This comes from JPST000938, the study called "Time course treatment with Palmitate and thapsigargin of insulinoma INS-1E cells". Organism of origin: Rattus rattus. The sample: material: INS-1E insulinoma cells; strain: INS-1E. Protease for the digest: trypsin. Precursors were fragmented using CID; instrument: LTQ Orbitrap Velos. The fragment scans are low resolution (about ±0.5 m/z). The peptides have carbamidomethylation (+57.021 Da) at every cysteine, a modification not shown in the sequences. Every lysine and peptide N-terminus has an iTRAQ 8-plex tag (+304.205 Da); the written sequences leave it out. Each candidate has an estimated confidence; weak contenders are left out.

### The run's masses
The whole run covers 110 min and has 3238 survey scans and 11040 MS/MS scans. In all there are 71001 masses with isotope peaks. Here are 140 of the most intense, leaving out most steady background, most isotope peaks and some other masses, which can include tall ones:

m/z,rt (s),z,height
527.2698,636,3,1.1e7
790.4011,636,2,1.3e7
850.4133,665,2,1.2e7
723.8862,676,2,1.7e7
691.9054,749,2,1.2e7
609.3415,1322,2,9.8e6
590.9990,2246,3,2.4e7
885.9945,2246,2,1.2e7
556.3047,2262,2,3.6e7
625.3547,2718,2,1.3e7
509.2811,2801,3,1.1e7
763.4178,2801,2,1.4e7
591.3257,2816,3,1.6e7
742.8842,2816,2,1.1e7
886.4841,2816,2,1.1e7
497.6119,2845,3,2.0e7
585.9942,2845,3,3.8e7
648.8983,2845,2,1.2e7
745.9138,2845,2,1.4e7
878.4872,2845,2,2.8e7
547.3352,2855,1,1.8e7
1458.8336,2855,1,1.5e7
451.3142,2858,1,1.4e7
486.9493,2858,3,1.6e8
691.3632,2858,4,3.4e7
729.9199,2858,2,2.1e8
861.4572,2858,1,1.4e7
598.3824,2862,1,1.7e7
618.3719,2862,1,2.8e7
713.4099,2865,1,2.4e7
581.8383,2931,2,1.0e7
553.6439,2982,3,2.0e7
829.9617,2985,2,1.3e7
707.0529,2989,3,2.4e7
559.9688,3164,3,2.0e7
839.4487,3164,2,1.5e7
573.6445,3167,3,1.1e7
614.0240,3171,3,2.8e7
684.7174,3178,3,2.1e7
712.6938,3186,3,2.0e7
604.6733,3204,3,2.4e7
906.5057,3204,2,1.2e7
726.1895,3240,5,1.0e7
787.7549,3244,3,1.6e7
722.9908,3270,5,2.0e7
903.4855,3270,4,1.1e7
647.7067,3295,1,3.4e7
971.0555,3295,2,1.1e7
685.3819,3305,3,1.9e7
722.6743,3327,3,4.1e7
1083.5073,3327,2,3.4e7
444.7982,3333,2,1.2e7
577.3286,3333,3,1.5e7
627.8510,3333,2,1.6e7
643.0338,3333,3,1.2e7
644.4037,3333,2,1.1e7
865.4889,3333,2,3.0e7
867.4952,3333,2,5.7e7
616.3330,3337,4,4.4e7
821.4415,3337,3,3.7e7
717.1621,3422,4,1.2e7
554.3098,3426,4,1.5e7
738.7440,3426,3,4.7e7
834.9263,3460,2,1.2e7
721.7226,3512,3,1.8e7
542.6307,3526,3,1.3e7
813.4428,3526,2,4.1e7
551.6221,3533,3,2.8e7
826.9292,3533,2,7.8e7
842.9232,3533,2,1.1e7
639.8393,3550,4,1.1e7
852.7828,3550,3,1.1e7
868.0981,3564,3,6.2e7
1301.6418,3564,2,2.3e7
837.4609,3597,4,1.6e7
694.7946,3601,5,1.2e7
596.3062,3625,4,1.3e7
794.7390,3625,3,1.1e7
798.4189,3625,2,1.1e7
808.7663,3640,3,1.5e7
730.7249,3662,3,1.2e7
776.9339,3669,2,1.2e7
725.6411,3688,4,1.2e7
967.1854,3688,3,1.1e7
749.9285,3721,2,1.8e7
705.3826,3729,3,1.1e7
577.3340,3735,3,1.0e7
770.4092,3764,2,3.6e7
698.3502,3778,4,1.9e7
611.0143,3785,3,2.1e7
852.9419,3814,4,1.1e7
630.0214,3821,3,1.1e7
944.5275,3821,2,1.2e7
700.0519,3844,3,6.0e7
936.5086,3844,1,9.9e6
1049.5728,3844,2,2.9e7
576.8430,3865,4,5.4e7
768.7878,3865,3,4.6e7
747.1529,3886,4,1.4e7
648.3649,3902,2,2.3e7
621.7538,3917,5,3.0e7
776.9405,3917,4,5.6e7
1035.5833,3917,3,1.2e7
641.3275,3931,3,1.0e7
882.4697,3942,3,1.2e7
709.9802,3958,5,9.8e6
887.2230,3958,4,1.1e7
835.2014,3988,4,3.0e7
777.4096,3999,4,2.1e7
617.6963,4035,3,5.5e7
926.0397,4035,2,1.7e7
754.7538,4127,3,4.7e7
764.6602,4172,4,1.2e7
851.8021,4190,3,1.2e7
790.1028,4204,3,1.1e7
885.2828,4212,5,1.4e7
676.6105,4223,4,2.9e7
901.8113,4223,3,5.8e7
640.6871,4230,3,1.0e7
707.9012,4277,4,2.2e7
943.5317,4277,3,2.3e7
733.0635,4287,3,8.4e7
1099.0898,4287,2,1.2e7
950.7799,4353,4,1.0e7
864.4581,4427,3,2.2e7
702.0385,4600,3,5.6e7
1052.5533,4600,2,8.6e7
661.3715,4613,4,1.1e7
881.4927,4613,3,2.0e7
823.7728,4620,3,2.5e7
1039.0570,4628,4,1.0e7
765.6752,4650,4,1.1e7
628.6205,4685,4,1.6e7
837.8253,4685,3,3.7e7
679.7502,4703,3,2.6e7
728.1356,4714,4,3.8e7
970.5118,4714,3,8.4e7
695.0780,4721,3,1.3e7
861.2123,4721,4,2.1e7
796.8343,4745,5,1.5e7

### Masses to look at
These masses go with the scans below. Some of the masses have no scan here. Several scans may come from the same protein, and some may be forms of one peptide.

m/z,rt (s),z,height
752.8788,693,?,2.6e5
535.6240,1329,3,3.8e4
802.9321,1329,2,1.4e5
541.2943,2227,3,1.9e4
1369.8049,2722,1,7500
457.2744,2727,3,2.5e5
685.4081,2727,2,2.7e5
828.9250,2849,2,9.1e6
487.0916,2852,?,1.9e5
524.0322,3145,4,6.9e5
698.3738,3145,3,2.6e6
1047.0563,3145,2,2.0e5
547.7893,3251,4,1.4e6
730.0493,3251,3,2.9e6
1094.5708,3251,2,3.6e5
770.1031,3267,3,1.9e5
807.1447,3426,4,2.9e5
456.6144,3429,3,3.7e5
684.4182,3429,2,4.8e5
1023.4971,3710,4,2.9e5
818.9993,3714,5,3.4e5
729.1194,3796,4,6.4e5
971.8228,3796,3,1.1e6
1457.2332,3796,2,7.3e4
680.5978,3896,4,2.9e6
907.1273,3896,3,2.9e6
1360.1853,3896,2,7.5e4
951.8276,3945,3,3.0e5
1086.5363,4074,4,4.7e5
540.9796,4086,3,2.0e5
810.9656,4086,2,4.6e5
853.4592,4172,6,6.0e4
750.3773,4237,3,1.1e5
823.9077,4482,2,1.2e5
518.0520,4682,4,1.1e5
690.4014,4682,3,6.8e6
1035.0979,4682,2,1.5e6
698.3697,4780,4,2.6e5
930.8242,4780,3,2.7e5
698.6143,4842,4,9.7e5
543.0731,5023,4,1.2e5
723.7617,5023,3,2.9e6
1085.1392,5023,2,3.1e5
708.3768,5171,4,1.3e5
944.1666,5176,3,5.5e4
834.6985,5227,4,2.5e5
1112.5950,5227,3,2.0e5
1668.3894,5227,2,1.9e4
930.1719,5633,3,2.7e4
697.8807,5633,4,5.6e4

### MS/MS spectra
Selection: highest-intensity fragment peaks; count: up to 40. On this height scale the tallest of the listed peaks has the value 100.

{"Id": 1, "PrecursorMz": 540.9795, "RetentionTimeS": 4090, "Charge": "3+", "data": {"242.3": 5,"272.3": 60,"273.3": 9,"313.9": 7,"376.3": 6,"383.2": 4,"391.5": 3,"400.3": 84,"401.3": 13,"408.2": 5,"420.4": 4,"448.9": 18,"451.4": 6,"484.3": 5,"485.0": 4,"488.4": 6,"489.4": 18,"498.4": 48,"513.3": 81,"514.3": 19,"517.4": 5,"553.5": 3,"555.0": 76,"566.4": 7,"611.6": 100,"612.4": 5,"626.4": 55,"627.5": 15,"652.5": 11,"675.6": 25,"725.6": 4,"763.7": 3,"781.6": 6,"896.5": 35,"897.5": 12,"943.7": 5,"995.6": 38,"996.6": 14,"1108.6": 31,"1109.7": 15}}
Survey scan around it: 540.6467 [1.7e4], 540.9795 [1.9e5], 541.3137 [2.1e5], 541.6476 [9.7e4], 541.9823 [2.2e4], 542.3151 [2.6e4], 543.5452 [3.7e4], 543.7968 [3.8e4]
Sequences that fit:
#1 ALYEDVILQPR (prob. 99%)
From: E1A-binding protein p400 (Ep400, A0A0G2JU09, Rattus norvegicus)
Fragment matches:
272.3 → y2
313.9 → y5(2+)
376.3 → b1
383.2 → y3-17
400.3 → y3
401.3 → y3 M+1
448.9 → b5(2+)
489.4 → b2
498.4 → b6(2+)
513.3 → y4
514.3 → y4 M+1
555.0 → b7(2+)
611.6 → b8(2+)
626.4 → y5
627.5 → y5 M+1
652.5 → b3
675.6 → b9(2+)
725.6 → y6
781.6 → b4
896.5 → b5
897.5 → b5 M+1
995.6 → b6
996.6 → b6 M+1
1108.6 → b7
1109.7 → b7 M+1

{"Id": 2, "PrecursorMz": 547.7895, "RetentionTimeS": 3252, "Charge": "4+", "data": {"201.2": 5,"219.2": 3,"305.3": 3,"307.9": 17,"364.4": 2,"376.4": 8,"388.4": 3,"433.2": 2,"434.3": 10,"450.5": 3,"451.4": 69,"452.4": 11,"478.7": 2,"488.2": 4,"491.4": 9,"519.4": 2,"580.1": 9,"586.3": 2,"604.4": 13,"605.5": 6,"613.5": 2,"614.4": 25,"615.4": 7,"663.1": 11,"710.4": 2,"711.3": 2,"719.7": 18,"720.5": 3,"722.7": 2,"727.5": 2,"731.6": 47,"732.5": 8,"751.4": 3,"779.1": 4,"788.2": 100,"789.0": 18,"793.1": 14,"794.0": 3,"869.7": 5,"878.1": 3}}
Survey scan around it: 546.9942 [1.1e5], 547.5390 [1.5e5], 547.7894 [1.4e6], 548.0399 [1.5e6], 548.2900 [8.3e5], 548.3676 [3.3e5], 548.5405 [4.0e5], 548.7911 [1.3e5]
Sequences that fit:
#1 EGLM(ox)LDSHEELYK (prob. 99%)
From: Cytoplasmic dynein 1 heavy chain 1 (Dync1h1, P38650, Rattus norvegicus)
Fragment matches:
307.9 → y2(2+)
364.4 → y3(2+)
434.3 → b1
451.4 → y1
452.4 → y1 M+1
491.4 → b2
604.4 → b3
614.4 → y2
615.4 → y2 M+1
663.1 → y8(2+)
719.7 → y9(2+)
727.5 → y3
731.6 → b10(2+)
751.4 → b4
779.1 → b11-18(2+)
788.2 → b11(2+)
793.1 → y10(2+)
878.1 → y12(2+)

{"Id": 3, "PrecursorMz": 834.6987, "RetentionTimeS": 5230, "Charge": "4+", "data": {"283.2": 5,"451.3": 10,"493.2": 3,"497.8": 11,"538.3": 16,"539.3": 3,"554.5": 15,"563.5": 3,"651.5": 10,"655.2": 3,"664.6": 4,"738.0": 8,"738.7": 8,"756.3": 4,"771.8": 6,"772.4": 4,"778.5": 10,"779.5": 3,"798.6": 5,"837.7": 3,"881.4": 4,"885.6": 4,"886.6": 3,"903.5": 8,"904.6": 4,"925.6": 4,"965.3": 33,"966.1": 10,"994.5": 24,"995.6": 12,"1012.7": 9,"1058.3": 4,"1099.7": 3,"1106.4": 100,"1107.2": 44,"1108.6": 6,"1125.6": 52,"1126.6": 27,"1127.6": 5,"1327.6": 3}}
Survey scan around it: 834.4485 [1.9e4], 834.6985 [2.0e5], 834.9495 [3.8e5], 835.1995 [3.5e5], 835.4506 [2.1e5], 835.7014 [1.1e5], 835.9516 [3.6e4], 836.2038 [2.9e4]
Sequences that fit:
#1 SGSLEFSIPGQPNDFFPVQVSFISK (prob. 99%)
From: Coatomer subunit delta (Arcn1, Q66H80, Rattus norvegicus)
Fragment matches:
451.3 → y1
538.3 → y2
539.3 → y2 M+1
651.5 → y3
655.2 → y9(2+)
778.5 → b5
779.5 → b5 M+1
798.6 → y4
885.6 → y5
925.6 → b6
965.3 → y14(2+)
994.5 → b7-18
995.6 → b7-18 M+1
1012.7 → b7
1106.4 → y17(2+)
1125.6 → b8
1126.6 → b8 M+1

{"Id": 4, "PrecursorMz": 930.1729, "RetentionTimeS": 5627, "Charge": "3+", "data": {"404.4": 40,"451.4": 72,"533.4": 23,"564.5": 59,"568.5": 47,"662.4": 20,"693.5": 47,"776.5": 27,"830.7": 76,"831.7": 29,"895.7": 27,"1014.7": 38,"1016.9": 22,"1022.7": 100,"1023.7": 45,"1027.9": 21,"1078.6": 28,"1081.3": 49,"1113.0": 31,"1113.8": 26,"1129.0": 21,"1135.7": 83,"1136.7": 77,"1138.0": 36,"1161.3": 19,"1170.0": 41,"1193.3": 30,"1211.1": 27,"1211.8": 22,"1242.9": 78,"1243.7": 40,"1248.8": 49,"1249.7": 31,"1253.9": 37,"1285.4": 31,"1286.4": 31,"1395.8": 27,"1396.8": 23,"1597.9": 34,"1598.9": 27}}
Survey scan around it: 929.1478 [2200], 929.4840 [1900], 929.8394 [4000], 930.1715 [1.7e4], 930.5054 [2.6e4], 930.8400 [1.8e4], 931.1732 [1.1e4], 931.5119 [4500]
Sequences that fit:
#1 VEENFVILFSDLTM(ox)HELK (prob. 99%)
From: Transcription elongation factor SPT5 (Supt5h, A0A8I5ZR84, Rattus norvegicus)
Fragment matches:
404.4 → b1
451.4 → y1
533.4 → b2
564.5 → y2
662.4 → b3
693.5 → y3
776.5 → b4
830.7 → y4
831.7 → y4 M+1
1022.7 → b6
1023.7 → b6 M+1
1078.6 → y6
1113.0 → b16(2+)
1129.0 → y16(2+)
1135.7 → b7
1170.0 → b17(2+)
1193.3 → y17(2+)
1248.8 → b8
1249.7 → b8 M+1
1395.8 → b9
1396.8 → b9 M+1
1597.9 → b11
1598.9 → b11 M+1

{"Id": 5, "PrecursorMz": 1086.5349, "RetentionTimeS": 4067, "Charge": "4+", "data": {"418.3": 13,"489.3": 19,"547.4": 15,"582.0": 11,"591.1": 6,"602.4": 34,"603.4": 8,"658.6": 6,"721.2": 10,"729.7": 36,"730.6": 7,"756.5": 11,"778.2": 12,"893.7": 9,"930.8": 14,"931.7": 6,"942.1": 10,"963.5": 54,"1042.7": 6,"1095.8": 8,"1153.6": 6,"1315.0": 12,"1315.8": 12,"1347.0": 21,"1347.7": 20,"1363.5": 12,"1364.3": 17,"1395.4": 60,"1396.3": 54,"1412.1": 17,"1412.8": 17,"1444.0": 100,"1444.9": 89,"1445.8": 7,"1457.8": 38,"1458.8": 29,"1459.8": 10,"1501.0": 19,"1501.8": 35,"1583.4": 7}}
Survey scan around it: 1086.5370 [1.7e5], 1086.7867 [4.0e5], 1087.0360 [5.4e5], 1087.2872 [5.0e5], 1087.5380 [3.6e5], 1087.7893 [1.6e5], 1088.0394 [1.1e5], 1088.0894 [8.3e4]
Sequences that fit:
#1 LALPGHAESYNPPPEYLPTEEERLAW(diox)M(ox)QQEPIER (prob. 25%)
From: Ribosome biogenesis protein BOP1 (Bop1, Q562C2, Rattus norvegicus), if the peptide is right
Fragment matches:
418.3 → b1
489.3 → b2
547.4 → b8(2+)
582.0 → b9-18(2+)
591.1 → b9(2+)
602.4 → b3
603.4 → b3 M+1
729.7 → b11(2+)
756.5 → b5
778.2 → b12(2+)
893.7 → b6
1095.8 → y17(2+)
1315.8 → a10
1347.0 → y21(2+)
1395.4 → y22(2+)
1444.0 → y23(2+)
1457.8 → b11
1458.8 → b11 M+1
1501.0 → y24(2+)

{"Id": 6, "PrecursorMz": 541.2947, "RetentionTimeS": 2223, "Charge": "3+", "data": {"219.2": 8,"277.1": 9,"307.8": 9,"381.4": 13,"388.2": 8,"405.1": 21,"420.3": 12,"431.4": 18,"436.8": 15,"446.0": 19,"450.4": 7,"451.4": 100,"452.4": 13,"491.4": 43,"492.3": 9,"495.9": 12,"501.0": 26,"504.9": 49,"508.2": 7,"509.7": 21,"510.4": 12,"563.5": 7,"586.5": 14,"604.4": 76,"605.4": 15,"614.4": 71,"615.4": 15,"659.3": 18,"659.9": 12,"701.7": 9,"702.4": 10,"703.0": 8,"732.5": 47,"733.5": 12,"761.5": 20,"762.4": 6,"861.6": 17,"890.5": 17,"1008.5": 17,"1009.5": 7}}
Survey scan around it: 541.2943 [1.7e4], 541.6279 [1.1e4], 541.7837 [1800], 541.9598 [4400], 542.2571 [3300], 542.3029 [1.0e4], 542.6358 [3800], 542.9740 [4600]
Sequences that fit:
#1 DALQEM(ox)YK (prob. 99%)
From: 1-acylglycerol-3-phosphate O-acyltransferase 3 (Predicted), isoform CRA_b (Agpat3, A6JK33, Rattus norvegicus)
Fragment matches:
307.8 → y2(2+)
381.4 → y3(2+)
420.3 → b1
431.4 → b5(2+)
436.8 → y4-18(2+)
446.0 → y4(2+)
451.4 → y1
452.4 → y1 M+1
491.4 → b2
492.3 → b2 M+1
495.9 → b6-18(2+)
501.0 → y5-18(2+)
504.9 → b6(2+)
509.7 → y5(2+)
586.5 → b7(2+)
604.4 → b3
605.4 → b3 M+1
614.4 → y2
615.4 → y2 M+1
732.5 → b4
733.5 → b4 M+1
761.5 → y3
762.4 → y3 M+1
861.6 → b5
890.5 → y4
1008.5 → b6
1009.5 → b6 M+1

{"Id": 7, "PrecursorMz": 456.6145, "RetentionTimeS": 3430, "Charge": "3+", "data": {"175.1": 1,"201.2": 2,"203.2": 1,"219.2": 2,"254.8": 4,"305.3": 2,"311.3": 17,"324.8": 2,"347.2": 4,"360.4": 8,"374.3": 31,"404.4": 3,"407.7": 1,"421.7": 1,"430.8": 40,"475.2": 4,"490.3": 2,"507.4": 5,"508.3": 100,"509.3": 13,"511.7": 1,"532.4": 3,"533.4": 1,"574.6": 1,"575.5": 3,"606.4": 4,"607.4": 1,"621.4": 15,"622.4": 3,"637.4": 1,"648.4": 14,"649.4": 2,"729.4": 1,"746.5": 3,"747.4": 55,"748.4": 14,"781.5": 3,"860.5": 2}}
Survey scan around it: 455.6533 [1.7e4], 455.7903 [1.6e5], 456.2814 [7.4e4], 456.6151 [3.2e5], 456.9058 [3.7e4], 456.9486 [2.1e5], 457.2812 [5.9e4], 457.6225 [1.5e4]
Sequences that fit:
#1 VEDVLGK (prob. 99%)
From: Cytoplasmic dynein 1 heavy chain 1 (Dync1h1, P38650, Rattus norvegicus)
Fragment matches:
254.8 → y2(2+)
311.3 → y3(2+)
374.3 → b4(2+)
404.4 → b1
430.8 → b5(2+)
508.3 → y2
509.3 → y2 M+1
621.4 → y3
622.4 → y3 M+1
648.4 → b3
649.4 → b3 M+1
747.4 → b4
748.4 → b4 M+1
860.5 → b5

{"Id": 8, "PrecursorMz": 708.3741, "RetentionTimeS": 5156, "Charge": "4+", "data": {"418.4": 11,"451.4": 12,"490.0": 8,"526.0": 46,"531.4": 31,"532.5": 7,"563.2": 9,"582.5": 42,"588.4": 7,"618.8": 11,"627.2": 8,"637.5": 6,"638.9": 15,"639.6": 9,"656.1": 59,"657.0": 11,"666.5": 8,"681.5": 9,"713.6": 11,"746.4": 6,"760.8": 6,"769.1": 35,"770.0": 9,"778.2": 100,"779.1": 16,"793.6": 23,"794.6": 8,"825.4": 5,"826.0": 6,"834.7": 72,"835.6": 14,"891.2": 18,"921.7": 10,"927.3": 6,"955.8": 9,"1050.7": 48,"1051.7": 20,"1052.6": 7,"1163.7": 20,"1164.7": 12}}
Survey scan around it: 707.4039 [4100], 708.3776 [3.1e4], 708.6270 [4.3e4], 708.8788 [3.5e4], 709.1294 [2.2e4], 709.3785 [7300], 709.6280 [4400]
Sequences that fit:
#1 LLYVQELLEDGQM(ox)DQFHK (prob. 99%)
From: Actin-related protein 5 (Actr5, D3ZAQ1, Rattus norvegicus)
Fragment matches:
418.4 → b1
451.4 → y1
490.0 → y5(2+)
526.0 → b6(2+)
531.4 → b2
532.5 → b2 M+1
582.5 → b7(2+)
588.4 → y2
637.5 → y13(3+)
656.1 → y8(2+)
666.5 → a3
713.6 → y9(2+)
769.1 → y10-18(2+)
778.2 → y10(2+)
793.6 → b4
794.6 → b4 M+1
825.4 → y11-18(2+)
834.7 → y11(2+)
891.2 → y12(2+)
921.7 → b5
927.3 → b13(2+)
955.8 → y13(2+)
1050.7 → b6
1051.7 → b6 M+1
1163.7 → b7
1164.7 → b7 M+1

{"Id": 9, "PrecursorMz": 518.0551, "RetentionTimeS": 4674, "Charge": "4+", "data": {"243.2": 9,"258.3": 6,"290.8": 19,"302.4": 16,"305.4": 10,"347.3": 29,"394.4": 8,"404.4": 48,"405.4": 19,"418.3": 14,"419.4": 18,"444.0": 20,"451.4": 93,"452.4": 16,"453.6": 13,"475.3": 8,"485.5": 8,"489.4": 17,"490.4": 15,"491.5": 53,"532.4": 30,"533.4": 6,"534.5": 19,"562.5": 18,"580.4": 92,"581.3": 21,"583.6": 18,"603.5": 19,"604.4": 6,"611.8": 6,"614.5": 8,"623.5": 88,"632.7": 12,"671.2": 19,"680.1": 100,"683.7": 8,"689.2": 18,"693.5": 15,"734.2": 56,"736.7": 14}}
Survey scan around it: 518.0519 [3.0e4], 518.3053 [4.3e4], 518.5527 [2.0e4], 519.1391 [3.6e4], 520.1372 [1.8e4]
Sequences that fit:
#1 NLATTVTEEILEK (prob. 99%)
From: Heterogeneous nuclear ribonucleoprotein Q (Hnrnpr, Q566E4, Rattus norvegicus)
Fragment matches:
290.8 → y2(2+)
347.3 → y3(2+)
419.4 → b1
444.0 → b6-18(2+)
451.4 → y1
452.4 → y1 M+1
532.4 → b2
580.4 → y2
581.3 → y2 M+1
583.6 → y7(2+)
603.5 → b3
604.4 → b3 M+1
623.5 → b9-18(2+)
680.1 → b10-18(2+)
683.7 → y9(2+)
689.2 → b10(2+)
693.5 → y3
734.2 → y10(2+)
736.7 → b11-18(2+)

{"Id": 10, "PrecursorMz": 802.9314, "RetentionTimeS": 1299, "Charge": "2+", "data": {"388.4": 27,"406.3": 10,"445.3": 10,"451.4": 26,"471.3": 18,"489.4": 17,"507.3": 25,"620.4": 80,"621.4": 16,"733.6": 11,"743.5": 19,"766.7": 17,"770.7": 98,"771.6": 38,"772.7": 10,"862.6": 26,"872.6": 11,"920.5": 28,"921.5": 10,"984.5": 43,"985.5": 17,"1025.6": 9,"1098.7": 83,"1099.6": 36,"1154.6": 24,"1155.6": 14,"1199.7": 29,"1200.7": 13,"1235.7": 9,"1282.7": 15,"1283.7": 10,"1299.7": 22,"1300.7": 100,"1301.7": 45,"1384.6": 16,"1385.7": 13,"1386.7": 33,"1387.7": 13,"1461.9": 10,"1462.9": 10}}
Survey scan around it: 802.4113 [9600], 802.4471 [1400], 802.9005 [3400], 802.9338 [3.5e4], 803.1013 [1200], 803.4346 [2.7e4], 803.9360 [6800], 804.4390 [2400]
Sequences that fit:
#1 TTPEEYEK (prob. 99%)
From: NmrA-like family domain-containing protein 1 (Fragments) (Nmral1, P86172, Rattus norvegicus)
Fragment matches:
406.3 → b1
451.4 → y1
489.4 → b2-18
507.3 → b2
733.6 → b4
743.5 → y3
862.6 → b5
872.6 → y4
984.5 → y5-17
985.5 → y5-17 M+1
1025.6 → b6
1098.7 → y6
1099.6 → y6 M+1
1154.6 → b7
1155.6 → b7 M+1
1199.7 → y7
1200.7 → y7 M+1

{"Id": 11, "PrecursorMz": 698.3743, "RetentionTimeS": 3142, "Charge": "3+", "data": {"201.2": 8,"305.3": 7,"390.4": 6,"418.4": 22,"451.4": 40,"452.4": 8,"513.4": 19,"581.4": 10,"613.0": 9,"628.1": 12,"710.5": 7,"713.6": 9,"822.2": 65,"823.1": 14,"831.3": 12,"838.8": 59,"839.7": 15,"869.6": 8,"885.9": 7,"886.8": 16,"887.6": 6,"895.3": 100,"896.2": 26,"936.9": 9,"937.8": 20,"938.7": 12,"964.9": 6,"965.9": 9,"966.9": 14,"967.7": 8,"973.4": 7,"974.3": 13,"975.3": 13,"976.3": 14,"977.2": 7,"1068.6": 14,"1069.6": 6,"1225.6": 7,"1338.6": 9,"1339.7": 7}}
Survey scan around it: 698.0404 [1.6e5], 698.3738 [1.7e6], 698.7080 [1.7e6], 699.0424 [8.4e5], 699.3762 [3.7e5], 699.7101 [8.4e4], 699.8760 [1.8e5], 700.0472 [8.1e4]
Sequences that fit:
#1 IYEENDRGVFDK (prob. 99%)
From: Secretogranin-3 (Scg3, P47868, Rattus norvegicus)
Fragment matches:
390.4 → a1
418.4 → b1
451.4 → y1
452.4 → y1 M+1
513.4 → y6(2+)
581.4 → b2
613.0 → b7(2+)
628.1 → y8(2+)
710.5 → b3
713.6 → y3
822.2 → b11(2+)
838.8 → y11(2+)
869.6 → y5
1068.6 → b6
1069.6 → b6 M+1

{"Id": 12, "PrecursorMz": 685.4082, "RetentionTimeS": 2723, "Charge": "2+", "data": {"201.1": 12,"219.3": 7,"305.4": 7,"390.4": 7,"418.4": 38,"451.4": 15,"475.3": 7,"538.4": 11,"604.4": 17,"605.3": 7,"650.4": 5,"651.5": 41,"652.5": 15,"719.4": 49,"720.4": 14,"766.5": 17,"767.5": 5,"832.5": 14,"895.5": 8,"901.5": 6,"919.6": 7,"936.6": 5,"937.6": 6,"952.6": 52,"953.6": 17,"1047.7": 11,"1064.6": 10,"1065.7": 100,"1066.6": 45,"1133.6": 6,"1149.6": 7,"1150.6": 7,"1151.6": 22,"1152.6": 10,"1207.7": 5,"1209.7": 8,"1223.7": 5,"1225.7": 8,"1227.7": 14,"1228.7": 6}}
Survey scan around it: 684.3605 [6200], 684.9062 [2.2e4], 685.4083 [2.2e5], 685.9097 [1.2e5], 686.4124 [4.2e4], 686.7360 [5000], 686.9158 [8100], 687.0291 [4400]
Sequences that fit:
#1 LGEDLSK (prob. 90%)
From: Cytoplasmic dynein 1 heavy chain 1 (Dync1h1, P38650, Rattus norvegicus)
Fragment matches:
390.4 → a1
418.4 → b1
451.4 → y1
475.3 → b2
538.4 → y2
604.4 → b3
605.3 → b3 M+1
651.5 → y3
652.5 → y3 M+1
719.4 → b4
720.4 → b4 M+1
766.5 → y4
767.5 → y4 M+1
832.5 → b5
895.5 → y5
901.5 → b6-18
919.6 → b6
952.6 → y6
953.6 → y6 M+1

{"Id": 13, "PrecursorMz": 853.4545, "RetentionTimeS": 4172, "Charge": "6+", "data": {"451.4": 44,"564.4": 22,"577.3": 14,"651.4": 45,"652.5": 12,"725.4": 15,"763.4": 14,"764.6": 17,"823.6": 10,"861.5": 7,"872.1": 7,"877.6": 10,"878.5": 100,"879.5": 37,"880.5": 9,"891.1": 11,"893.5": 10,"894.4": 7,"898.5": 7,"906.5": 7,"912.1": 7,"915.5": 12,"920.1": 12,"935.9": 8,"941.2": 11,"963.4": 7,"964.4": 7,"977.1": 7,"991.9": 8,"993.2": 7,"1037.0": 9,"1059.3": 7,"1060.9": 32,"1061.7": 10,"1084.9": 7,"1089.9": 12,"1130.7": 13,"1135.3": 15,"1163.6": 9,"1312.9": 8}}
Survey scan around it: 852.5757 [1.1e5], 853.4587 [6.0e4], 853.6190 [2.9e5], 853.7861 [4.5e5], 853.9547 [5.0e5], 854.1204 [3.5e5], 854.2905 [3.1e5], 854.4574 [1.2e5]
Sequences that fit: none found

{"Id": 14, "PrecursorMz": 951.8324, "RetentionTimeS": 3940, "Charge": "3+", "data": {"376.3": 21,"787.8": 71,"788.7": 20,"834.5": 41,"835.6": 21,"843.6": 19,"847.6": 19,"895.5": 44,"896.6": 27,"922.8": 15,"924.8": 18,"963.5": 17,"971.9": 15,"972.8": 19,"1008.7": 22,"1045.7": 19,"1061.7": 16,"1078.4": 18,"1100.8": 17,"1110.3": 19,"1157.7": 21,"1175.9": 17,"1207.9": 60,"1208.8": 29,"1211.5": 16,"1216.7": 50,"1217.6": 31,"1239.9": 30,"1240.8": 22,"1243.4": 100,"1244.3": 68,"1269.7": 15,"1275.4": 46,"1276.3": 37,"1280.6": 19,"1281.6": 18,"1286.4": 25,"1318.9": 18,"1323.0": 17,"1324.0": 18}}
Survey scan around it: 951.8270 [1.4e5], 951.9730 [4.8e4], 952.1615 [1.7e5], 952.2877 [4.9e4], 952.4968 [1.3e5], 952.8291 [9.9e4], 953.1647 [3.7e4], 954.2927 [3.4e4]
Sequences that fit:
#1 ATLQEVVGLRSDM(ox)AVEAGAPYAER (prob. 90%)
From: Immunoglobulin superfamily member 8 (Igsf8, A0A8I6ANQ3, Rattus norvegicus)
Fragment matches:
376.3 → b1
787.8 → b12(2+)
834.5 → y8
835.6 → y8 M+1
847.6 → b5
963.5 → y9
1045.7 → b7
1110.3 → b19(2+)
1239.9 → y23(2+)
1280.6 → y12
1281.6 → y12 M+1

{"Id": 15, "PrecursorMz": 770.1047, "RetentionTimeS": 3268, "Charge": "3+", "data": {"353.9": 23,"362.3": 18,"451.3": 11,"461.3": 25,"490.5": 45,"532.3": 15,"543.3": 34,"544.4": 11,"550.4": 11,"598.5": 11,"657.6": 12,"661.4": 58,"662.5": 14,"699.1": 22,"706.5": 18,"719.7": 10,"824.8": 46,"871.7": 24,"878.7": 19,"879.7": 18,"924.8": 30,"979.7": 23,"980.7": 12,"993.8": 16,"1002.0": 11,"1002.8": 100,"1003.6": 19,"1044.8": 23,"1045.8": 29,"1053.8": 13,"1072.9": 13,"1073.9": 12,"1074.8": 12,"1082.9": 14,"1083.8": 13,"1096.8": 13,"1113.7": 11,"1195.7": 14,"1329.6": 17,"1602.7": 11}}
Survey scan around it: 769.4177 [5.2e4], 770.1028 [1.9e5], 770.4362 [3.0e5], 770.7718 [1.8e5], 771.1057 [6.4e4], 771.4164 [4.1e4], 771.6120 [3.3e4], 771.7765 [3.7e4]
Sequences that fit:
#1 GVAEPLLETDTGDKVR (prob. 99%)
From: Alpha-mannosidase (Man2b1, F7FG85, Rattus norvegicus)
Fragment matches:
353.9 → y3(2+)
362.3 → b1
461.3 → b2
490.5 → y6(2+)
532.3 → b3
550.4 → y12(3+)
598.5 → y8(2+)
661.4 → b4
662.5 → b4 M+1
706.5 → y3
719.7 → y10(2+)
824.8 → y12(2+)
871.7 → b6
878.7 → y5
924.8 → y14(2+)
979.7 → y6
980.7 → y6 M+1
1113.7 → b8
1195.7 → y8
1602.7 → b13

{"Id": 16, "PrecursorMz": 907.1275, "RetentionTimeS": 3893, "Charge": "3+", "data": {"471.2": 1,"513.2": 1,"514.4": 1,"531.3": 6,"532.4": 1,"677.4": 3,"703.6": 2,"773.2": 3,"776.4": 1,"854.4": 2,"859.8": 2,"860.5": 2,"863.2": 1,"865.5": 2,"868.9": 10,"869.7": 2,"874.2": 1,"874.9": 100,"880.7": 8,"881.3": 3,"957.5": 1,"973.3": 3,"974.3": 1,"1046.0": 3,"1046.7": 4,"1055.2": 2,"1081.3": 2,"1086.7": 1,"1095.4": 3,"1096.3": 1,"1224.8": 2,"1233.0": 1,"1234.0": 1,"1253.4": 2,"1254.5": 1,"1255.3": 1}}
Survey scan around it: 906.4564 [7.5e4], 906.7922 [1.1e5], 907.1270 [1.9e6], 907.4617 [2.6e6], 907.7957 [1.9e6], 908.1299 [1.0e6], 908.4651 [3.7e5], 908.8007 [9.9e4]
Sequences that fit:
#1 RFS(ph)VTAEGGLTLEQVTDARER (prob. 80%)
From: Sarcoplasmic/endoplasmic reticulum calcium ATPase 3 (Atp2a3, P18596, Rattus norvegicus), if the peptide is right
Fragment matches:
531.3 → y4
532.4 → y4 M+1
677.4 → b3-98
773.2 → y14(2+)
874.9 → parent-98(3+)
973.3 → y18(2+)
1046.0 → b17-98(2+)
1095.4 → b17(2+)

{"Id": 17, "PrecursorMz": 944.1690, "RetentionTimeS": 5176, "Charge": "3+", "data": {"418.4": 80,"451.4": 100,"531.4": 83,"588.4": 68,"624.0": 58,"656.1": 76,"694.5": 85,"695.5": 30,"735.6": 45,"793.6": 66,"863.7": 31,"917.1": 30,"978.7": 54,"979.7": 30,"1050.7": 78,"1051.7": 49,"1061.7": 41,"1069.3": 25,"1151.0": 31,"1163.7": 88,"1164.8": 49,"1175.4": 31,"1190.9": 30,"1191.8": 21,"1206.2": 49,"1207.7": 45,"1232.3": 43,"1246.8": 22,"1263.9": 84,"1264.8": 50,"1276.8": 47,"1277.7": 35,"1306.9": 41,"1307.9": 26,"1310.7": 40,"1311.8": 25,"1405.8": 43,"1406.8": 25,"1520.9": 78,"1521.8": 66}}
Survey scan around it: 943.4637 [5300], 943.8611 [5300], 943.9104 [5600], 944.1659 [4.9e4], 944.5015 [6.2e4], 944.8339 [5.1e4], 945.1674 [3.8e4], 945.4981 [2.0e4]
Same neutral mass as scan 8, at another charge and at about the same time. Shared peaks include scan 8's b1, b2, b4, b6, b7, y1, y2 and y8(2+).
Sequences that fit:
#1 LLYVQELLEDGQM(ox)DQFHK (prob. 99%)
From: Actin-related protein 5 (Actr5, D3ZAQ1, Rattus norvegicus)
Fragment matches:
418.4 → b1
451.4 → y1
531.4 → b2
588.4 → y2
656.1 → y8(2+)
694.5 → b3
695.5 → b3 M+1
735.6 → y3
793.6 → b4
863.7 → y4
978.7 → y5
979.7 → y5 M+1
1050.7 → b6
1051.7 → b6 M+1
1069.3 → y15(2+)
1151.0 → y16(2+)
1163.7 → b7
1164.8 → b7 M+1
1190.9 → b17(2+)
1276.8 → b8
1277.7 → b8 M+1
1310.7 → y8
1311.8 → y8 M+1
1405.8 → b9
1406.8 → b9 M+1
1520.9 → b10
1521.8 → b10 M+1

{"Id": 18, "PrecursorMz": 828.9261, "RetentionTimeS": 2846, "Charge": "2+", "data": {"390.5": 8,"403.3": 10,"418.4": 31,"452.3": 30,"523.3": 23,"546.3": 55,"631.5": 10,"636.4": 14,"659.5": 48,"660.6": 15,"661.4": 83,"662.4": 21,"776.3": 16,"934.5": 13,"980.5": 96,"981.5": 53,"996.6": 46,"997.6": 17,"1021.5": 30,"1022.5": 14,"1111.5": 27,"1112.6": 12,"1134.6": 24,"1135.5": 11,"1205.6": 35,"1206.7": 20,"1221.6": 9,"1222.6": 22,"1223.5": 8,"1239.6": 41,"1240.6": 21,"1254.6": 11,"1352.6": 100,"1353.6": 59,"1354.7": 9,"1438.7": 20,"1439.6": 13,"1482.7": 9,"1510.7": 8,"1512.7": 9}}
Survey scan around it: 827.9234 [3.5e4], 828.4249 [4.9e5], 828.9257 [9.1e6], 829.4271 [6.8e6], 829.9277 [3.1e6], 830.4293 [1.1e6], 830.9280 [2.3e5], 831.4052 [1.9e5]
Sequences that fit:
#1 FALSSNSQDEVR (prob. 90%)
From: 3-hydroxy-3-methylglutaryl-coenzyme A reductase (Hmgcr, P51639, Rattus norvegicus)
Fragment matches:
403.3 → y3
452.3 → b1
523.3 → b2
636.4 → b3
934.5 → y8
1021.5 → y9
1022.5 → y9 M+1
1134.6 → y10
1135.5 → y10 M+1
1205.6 → y11
1206.7 → y11 M+1
1254.6 → b9
1482.7 → b11

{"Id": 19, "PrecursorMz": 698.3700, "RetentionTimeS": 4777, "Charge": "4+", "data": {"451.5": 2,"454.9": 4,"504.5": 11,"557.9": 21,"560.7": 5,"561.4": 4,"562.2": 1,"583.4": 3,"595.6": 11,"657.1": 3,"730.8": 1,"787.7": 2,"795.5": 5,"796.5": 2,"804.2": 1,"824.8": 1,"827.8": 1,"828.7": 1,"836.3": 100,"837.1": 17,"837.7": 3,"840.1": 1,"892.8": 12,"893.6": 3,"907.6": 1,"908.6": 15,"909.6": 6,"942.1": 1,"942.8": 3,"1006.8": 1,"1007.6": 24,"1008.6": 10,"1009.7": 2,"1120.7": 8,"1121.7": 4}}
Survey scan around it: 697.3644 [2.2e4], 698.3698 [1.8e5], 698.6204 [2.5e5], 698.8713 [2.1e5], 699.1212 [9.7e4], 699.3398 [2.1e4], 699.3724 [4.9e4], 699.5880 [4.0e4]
Sequences that fit:
#1 DYPDLVLPNFDM(ox)LYSHVK (prob. 99%)
From: Exportin-5 (Xpo5, A0A8I6AKL8, Rattus norvegicus)
Fragment matches:
504.5 → b6(2+)
557.9 → y11(3+)
583.4 → b2
595.6 → y12(3+)
657.1 → y8(2+)
787.7 → y10(2+)
795.5 → b4
796.5 → b4 M+1
836.3 → y11(2+)
892.8 → y12(2+)
908.6 → b5
909.6 → b5 M+1
1007.6 → b6
1008.6 → b6 M+1
1120.7 → b7
1121.7 → b7 M+1

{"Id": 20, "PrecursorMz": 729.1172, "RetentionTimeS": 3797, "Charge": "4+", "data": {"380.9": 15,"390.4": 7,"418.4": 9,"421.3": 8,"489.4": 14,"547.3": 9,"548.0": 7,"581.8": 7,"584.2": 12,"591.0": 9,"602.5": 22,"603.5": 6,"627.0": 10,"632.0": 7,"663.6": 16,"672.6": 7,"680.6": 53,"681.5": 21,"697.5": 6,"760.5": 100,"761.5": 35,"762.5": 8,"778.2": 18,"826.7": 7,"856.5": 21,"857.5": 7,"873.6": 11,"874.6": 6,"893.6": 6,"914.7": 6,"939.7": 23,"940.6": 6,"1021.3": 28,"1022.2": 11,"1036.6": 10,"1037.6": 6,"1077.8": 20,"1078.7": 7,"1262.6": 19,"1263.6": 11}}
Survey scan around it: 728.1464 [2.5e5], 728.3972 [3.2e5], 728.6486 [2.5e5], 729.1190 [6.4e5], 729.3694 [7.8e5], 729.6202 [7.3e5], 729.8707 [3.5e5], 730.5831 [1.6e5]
Sequences that fit:
#1 LALPGHAESYNPPPEYLPTEEER (prob. 99%)
From: Ribosome biogenesis protein BOP1 (Bop1, Q562C2, Rattus norvegicus)
Fragment matches:
380.9 → y6(2+)
390.4 → a1
418.4 → b1
489.4 → b2
547.3 → b8(2+)
591.0 → b9(2+)
602.5 → b3
603.5 → b3 M+1
632.0 → y10(2+)
672.6 → b10(2+)
680.6 → y11(2+)
760.5 → y6
761.5 → y6 M+1
778.2 → b12(2+)
826.7 → b13(2+)
856.5 → y7-17
857.5 → y7-17 M+1
873.6 → y7
874.6 → y7 M+1
893.6 → b6
939.7 → b15(2+)
1021.3 → b16(2+)
1036.6 → y8
1037.6 → y8 M+1
1077.8 → b17(2+)
1262.6 → y10
1263.6 → y10 M+1

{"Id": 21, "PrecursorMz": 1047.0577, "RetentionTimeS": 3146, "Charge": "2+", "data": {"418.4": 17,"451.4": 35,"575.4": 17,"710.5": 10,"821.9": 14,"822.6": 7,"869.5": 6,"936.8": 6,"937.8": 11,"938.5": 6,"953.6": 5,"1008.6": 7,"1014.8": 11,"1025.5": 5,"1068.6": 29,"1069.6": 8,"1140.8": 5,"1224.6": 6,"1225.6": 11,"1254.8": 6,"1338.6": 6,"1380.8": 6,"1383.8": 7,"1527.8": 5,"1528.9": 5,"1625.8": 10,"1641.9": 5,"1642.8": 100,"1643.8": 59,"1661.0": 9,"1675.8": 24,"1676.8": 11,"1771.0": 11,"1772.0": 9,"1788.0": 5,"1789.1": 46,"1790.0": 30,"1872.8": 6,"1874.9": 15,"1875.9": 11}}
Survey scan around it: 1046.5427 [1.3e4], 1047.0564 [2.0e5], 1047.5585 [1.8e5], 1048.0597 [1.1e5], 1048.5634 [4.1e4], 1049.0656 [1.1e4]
Same neutral mass as scan 11, at another charge and at about the same time. Shared peaks include that scan's b1, b3, b6, b11(2+), y1 and y5.
Sequences that fit:
#1 IYEENDRGVFDK (prob. 99%)
From: Secretogranin-3 (Scg3, P47868, Rattus norvegicus)
Fragment matches:
418.4 → b1
451.4 → y1
710.5 → b3
821.9 → b11(2+)
869.5 → y5
953.6 → b5
1008.6 → y6-17
1025.5 → y6
1068.6 → b6
1069.6 → b6 M+1
1140.8 → y7
1224.6 → b7
1254.8 → y8
1380.8 → b9
1383.8 → y9
1527.8 → b10
1528.9 → b10 M+1
1625.8 → b11-17
1642.8 → b11
1643.8 → b11 M+1
1675.8 → y11
1676.8 → y11 M+1

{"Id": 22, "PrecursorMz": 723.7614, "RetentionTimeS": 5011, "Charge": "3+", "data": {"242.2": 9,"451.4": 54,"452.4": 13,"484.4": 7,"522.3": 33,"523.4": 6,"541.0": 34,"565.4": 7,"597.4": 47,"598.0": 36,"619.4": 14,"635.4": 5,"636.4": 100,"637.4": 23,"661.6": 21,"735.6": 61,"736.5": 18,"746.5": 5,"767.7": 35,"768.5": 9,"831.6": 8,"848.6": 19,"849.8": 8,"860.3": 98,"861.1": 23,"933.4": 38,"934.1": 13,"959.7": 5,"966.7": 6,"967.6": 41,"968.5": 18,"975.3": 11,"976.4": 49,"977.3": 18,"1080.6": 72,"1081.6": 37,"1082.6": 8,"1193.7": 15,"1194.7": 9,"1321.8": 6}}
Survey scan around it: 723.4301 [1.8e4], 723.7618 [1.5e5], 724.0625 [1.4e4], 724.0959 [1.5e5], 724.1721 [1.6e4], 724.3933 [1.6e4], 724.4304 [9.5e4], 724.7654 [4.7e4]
Sequences that fit:
#1 FLSDAEIIQLVNAK (prob. 99%)
From: 3-hydroxy-3-methylglutaryl-coenzyme A reductase (Hmgcr, P51639, Rattus norvegicus)
Fragment matches:
451.4 → y1
484.4 → b6(2+)
522.3 → y2
523.4 → y2 M+1
541.0 → b7(2+)
565.4 → b2
597.4 → b8(2+)
619.4 → y3-17
635.4 → b3-17
636.4 → y3
637.4 → y3 M+1
661.6 → b9(2+)
735.6 → y4
736.5 → y4 M+1
767.7 → b11(2+)
831.6 → y5-17
848.6 → y5
849.8 → y5 M+1
860.3 → b13(2+)
959.7 → y6-17
967.6 → b6
968.5 → b6 M+1
1080.6 → b7
1081.6 → b7 M+1
1193.7 → b8
1194.7 → b8 M+1
1321.8 → b9

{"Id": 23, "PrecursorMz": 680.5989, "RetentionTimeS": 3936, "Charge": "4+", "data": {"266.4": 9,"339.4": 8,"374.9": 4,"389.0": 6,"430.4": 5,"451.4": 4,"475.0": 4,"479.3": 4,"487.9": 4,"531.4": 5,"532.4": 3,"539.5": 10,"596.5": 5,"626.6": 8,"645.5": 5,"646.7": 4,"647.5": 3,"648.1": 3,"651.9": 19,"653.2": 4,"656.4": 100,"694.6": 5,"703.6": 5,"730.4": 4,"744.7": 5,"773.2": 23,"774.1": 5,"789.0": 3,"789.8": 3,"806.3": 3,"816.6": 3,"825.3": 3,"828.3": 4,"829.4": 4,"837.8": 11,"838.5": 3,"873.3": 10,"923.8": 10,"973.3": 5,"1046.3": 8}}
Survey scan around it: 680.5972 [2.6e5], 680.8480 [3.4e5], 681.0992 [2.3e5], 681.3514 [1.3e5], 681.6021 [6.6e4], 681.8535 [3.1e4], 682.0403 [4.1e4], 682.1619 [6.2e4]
Sequences that fit:
#1 RFS(ph)VTAEGGLTLEQVTDARER (prob. 90%)
From: Sarcoplasmic/endoplasmic reticulum calcium ATPase 3 (Atp2a3, P18596, Rattus norvegicus)
Fragment matches:
266.4 → y4(2+)
339.4 → b3-98(2+)
389.0 → b4-98(2+)
475.0 → b6-98(2+)
531.4 → y4
539.5 → b7-98(2+)
596.5 → b9-98(2+)
645.5 → b9(2+)
653.2 → b10-98(2+)
656.4 → parent-98(4+)
703.6 → b11-98(2+)
730.4 → y6-17
744.7 → y13(2+)
773.2 → y14(2+)
837.8 → y15(2+)
873.3 → y16(2+) or b13(2+)
923.8 → y17(2+)
973.3 → y18(2+)
1046.3 → b17-98(2+) or b6

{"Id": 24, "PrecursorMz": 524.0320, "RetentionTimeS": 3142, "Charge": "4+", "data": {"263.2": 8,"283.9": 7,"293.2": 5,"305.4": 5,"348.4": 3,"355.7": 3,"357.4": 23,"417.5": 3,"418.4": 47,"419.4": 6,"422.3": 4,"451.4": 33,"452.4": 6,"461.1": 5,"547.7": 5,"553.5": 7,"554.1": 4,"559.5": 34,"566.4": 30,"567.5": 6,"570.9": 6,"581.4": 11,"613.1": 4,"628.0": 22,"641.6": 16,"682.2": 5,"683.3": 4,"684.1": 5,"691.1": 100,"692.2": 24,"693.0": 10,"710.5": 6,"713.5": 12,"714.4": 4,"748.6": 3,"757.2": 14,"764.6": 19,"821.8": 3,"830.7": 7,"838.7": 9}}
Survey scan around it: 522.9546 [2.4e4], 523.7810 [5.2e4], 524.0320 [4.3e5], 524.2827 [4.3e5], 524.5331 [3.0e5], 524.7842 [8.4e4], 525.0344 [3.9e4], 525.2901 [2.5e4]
Same neutral mass as scan 21, at another charge and at about the same time. The peaks in common include scan 21's b1, b3 and y1.
Sequences that fit:
#1 IYEENDRGVFDK (prob. 99%)
From: Secretogranin-3 (Scg3, P47868, Rattus norvegicus)
Fragment matches:
283.9 → y2(2+)
357.4 → y3(2+)
418.4 → b1
419.4 → b1 M+1
451.4 → y1
452.4 → y1 M+1
553.5 → a2
559.5 → y11(3+)
566.4 → y2
567.5 → y2 M+1
570.9 → y7(2+)
581.4 → b2
613.1 → b7(2+)
628.0 → y8(2+)
641.6 → b8(2+)
691.1 → b9(2+)
710.5 → b3
713.5 → y3
714.4 → y3 M+1
757.2 → y10(2+)
764.6 → b10(2+)
838.7 → y11(2+)

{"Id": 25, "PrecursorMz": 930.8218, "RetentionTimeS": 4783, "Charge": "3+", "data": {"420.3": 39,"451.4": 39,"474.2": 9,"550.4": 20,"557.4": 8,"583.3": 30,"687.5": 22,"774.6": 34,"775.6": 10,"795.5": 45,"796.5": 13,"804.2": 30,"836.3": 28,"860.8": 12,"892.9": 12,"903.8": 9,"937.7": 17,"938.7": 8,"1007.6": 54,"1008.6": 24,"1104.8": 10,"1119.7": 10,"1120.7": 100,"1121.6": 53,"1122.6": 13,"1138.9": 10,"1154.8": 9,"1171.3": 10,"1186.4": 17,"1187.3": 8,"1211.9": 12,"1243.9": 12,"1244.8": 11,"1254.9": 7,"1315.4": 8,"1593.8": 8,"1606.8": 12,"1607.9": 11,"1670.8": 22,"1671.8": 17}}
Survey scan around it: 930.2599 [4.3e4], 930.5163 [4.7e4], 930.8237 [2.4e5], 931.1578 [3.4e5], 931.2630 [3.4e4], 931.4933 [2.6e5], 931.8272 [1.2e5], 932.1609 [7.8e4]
Same neutral mass as scan 19, in a different charge state and at about the same time. Shared peaks include that scan's b2, b4, b6, b7, y11(2+) and y12(2+).
Sequences that fit:
#1 DYPDLVLPNFDM(ox)LYSHVK (prob. 99%)
From: Exportin-5 (Xpo5, A0A8I6AKL8, Rattus norvegicus)
Fragment matches:
420.3 → b1
451.4 → y1
550.4 → y2
557.4 → y11(3+)
583.3 → b2
687.5 → y3
774.6 → y4
775.6 → y4 M+1
795.5 → b4
796.5 → b4 M+1
836.3 → y11(2+)
892.9 → y12(2+)
937.7 → y5
938.7 → y5 M+1
1007.6 → b6
1008.6 → b6 M+1
1104.8 → y16(2+)
1120.7 → b7
1121.6 → b7 M+1
1186.4 → y17(2+)
1593.8 → b11
1670.8 → y11
1671.8 → y11 M+1

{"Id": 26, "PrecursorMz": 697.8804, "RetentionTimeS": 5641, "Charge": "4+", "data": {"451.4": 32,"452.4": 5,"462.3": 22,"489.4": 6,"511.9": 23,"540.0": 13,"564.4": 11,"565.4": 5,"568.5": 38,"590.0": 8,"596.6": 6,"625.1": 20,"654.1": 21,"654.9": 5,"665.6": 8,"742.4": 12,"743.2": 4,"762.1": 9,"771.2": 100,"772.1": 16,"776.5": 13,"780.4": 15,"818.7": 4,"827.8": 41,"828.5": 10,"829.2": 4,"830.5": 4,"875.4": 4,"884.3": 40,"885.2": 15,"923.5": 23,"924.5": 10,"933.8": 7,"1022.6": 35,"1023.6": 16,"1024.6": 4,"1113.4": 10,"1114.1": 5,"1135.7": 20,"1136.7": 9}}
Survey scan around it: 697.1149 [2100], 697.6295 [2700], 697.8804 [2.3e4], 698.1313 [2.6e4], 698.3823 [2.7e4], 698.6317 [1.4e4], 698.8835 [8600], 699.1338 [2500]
The same neutral mass as scan 4, at another charge and at about the same time. Shared peaks include scan 4's b4, b6, b7, b16(2+), y1, y2 and y4.
Sequences that fit:
#1 VEENFVILFSDLTM(ox)HELK (prob. 99%)
From: Transcription elongation factor SPT5 (Supt5h, A0A8I5ZR84, Rattus norvegicus)
Fragment matches:
451.4 → y1
452.4 → y1 M+1
462.3 → b5(2+)
489.4 → y5(2+)
511.9 → b6(2+)
540.0 → y6(2+)
564.4 → y2
565.4 → y2 M+1
568.5 → b7(2+)
590.0 → y12(3+)
596.6 → y7(2+)
625.1 → b8(2+)
654.1 → y8(2+)
742.4 → b10(2+)
762.1 → y10-18(2+)
771.2 → y10(2+)
776.5 → b4
818.7 → y11-18(2+)
827.8 → y11(2+)
830.5 → y4
884.3 → y12(2+)
923.5 → b5
924.5 → b5 M+1
933.8 → y13(2+)
1022.6 → b6
1023.6 → b6 M+1
1113.4 → b16(2+)
1135.7 → b7
1136.7 → b7 M+1

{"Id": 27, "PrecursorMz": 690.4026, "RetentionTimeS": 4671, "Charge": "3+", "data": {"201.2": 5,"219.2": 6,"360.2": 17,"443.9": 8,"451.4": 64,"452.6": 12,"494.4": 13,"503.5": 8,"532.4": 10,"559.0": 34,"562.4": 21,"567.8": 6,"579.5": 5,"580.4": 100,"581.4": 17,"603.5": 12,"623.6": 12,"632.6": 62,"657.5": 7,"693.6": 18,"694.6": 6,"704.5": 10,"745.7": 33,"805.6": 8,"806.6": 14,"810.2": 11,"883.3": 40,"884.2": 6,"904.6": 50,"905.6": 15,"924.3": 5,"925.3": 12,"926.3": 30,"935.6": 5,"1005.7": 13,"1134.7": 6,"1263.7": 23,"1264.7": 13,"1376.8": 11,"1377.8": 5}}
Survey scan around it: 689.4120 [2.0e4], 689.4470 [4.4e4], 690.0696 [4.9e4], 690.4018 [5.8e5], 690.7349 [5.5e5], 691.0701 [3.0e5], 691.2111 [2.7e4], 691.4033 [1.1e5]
Same neutral mass as scan 9, in a different charge state and at about the same time. The peaks in common include scan 9's b2, b3, y1, y2 and y3.
Sequences that fit:
#1 NLATTVTEEILEK (prob. 99%)
From: Heterogeneous nuclear ribonucleoprotein Q (Hnrnpr, Q566E4, Rattus norvegicus)
Fragment matches:
443.9 → b6-18(2+)
451.4 → y1
452.6 → y1 M+1
494.4 → b7-18(2+)
503.5 → b7(2+)
532.4 → b2
559.0 → b8-18(2+)
562.4 → y2-18
567.8 → b8(2+)
580.4 → y2
581.4 → y2 M+1
603.5 → b3
623.6 → b9-18(2+)
632.6 → b9(2+)
693.6 → y3
694.6 → y3 M+1
704.5 → b4
745.7 → b11(2+)
805.6 → b5
806.6 → y4
810.2 → b12(2+)
904.6 → b6
905.6 → b6 M+1
935.6 → y5
1005.7 → b7
1134.7 → b8
1263.7 → b9
1264.7 → b9 M+1
1376.8 → b10
1377.8 → b10 M+1

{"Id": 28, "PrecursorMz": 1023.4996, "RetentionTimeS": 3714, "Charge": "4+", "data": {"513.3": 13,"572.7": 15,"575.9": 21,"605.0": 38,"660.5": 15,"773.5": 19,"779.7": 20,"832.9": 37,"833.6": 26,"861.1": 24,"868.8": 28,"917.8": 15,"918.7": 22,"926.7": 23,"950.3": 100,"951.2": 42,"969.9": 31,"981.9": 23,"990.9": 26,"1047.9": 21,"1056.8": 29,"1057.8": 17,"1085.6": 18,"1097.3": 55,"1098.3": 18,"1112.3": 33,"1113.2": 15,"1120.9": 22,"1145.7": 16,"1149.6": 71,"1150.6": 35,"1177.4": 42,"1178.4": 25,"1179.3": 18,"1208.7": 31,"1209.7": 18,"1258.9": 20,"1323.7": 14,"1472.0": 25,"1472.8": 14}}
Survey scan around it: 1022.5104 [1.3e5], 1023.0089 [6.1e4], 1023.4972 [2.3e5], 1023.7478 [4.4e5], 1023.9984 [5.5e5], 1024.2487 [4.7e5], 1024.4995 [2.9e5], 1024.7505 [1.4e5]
Sequences that fit:
#1 AHFIM(ox)NDPAGNSYLQNVYAPEDDPEM(ox)KVER (prob. 99%)
From: Zinc finger protein ZPR1 (Zpr1, A6J476, Rattus norvegicus)
Fragment matches:
513.3 → b2
605.0 → y7(2+)
660.5 → b3
773.5 → b4
832.9 → y11(2+)
868.8 → y19(3+) or y12(2+)
926.7 → b14(2+)
950.3 → y13(2+)
990.9 → b15(2+)
1056.8 → y15(2+)
1097.3 → b17(2+)
1120.9 → y16(2+)
1149.6 → b7
1150.6 → b7 M+1
1177.4 → y17(2+)
1208.7 → y7
1209.7 → y7 M+1
1258.9 → y18(2+)
1323.7 → y8
1472.0 → y23(2+)

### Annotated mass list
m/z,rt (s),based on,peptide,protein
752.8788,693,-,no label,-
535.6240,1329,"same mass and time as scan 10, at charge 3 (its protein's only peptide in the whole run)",TTPEEYEK,Nmral1 (rests on one peptide)
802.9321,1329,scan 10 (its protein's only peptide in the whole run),TTPEEYEK,Nmral1 (rests on one peptide)
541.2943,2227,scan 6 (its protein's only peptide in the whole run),DALQEM(ox)YK,Agpat3 (rests on one peptide)
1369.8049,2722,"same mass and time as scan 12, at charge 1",LGEDLSK,Dync1h1
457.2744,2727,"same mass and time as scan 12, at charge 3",LGEDLSK,Dync1h1
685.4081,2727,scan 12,LGEDLSK,Dync1h1
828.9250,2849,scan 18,FALSSNSQDEVR,Hmgcr
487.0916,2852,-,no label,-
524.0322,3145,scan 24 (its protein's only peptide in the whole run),IYEENDRGVFDK,Scg3 (rests on one peptide)
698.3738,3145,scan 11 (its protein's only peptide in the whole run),IYEENDRGVFDK,Scg3 (rests on one peptide)
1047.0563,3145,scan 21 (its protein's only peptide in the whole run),IYEENDRGVFDK,Scg3 (rests on one peptide)
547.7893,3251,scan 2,EGLM(ox)LDSHEELYK,Dync1h1
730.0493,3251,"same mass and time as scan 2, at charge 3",EGLM(ox)LDSHEELYK,Dync1h1
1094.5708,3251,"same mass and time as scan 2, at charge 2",EGLM(ox)LDSHEELYK,Dync1h1
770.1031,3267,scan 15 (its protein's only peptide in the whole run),GVAEPLLETDTGDKVR,Man2b1 (rests on one peptide)
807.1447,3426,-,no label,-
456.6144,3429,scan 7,VEDVLGK,Dync1h1
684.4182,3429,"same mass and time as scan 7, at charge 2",VEDVLGK,Dync1h1
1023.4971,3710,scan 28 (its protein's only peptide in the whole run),AHFIM(ox)NDPAGNSYLQNVYAPEDDPEM(ox)KVER,Zpr1 (rests on one peptide)
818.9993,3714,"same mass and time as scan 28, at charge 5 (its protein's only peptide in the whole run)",AHFIM(ox)NDPAGNSYLQNVYAPEDDPEM(ox)KVER,Zpr1 (rests on one peptide)
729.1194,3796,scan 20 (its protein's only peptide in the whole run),LALPGHAESYNPPPEYLPTEEER,Bop1 (rests on one peptide)
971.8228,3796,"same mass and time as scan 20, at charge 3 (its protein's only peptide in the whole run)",LALPGHAESYNPPPEYLPTEEER,Bop1 (rests on one peptide)
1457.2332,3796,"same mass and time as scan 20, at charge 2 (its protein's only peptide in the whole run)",LALPGHAESYNPPPEYLPTEEER,Bop1 (rests on one peptide)
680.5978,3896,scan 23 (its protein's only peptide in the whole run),RFS(ph)VTAEGGLTLEQVTDARER,Atp2a3 (rests on one peptide)
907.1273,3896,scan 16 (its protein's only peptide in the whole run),RFS(ph)VTAEGGLTLEQVTDARER (uncertain),"Atp2a3, if the peptide is right (rests on one peptide)"
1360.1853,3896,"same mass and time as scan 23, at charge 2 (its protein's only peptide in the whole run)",RFS(ph)VTAEGGLTLEQVTDARER,Atp2a3 (rests on one peptide)
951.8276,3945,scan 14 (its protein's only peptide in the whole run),ATLQEVVGLRSDM(ox)AVEAGAPYAER,Igsf8 (rests on one peptide)
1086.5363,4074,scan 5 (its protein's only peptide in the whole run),LALPGHAESYNPPPEYLPTEEERLAW(diox)M(ox)QQEPIER (only a guess),"Bop1, if the peptide is right (rests on one peptide)"
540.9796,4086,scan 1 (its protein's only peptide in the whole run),ALYEDVILQPR,Ep400 (rests on one peptide)
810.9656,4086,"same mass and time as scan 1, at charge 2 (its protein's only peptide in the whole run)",ALYEDVILQPR,Ep400 (rests on one peptide)
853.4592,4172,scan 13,no label,-
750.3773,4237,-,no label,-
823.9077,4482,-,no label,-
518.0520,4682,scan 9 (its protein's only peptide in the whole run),NLATTVTEEILEK,Hnrnpr (rests on one peptide)
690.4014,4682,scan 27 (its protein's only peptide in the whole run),NLATTVTEEILEK,Hnrnpr (rests on one peptide)
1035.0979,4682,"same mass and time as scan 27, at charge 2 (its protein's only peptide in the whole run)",NLATTVTEEILEK,Hnrnpr (rests on one peptide)
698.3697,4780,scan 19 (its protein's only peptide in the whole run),DYPDLVLPNFDM(ox)LYSHVK,Xpo5 (rests on one peptide)
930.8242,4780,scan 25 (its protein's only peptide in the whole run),DYPDLVLPNFDM(ox)LYSHVK,Xpo5 (rests on one peptide)
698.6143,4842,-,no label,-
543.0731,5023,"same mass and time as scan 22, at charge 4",FLSDAEIIQLVNAK,Hmgcr
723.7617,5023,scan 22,FLSDAEIIQLVNAK,Hmgcr
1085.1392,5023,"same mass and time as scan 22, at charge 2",FLSDAEIIQLVNAK,Hmgcr
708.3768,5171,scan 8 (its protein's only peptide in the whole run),LLYVQELLEDGQM(ox)DQFHK,Actr5 (rests on one peptide)
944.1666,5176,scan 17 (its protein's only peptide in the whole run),LLYVQELLEDGQM(ox)DQFHK,Actr5 (rests on one peptide)
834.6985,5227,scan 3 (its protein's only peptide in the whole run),SGSLEFSIPGQPNDFFPVQVSFISK,Arcn1 (rests on one peptide)
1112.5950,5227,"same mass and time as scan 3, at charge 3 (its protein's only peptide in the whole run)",SGSLEFSIPGQPNDFFPVQVSFISK,Arcn1 (rests on one peptide)
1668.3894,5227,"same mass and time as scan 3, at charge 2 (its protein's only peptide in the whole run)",SGSLEFSIPGQPNDFFPVQVSFISK,Arcn1 (rests on one peptide)
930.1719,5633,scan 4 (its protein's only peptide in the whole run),VEENFVILFSDLTM(ox)HELK,Supt5h (rests on one peptide)
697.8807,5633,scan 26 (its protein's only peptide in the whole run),VEENFVILFSDLTM(ox)HELK,Supt5h (rests on one peptide)

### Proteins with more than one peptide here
- Scans 2, 7 and 12: 3 peptides of Cytoplasmic dynein 1 heavy chain 1 (Dync1h1, P38650, Rattus norvegicus). These scans cover residues 663-669, 1070-1076 and 3038-3050 of its 4644 residues.
- Scans 18 and 22: 2 peptides of 3-hydroxy-3-methylglutaryl-coenzyme A reductase (Hmgcr, P51639, Rattus norvegicus). These scans cover residues 143-154 and 460-473 of its 887 residues.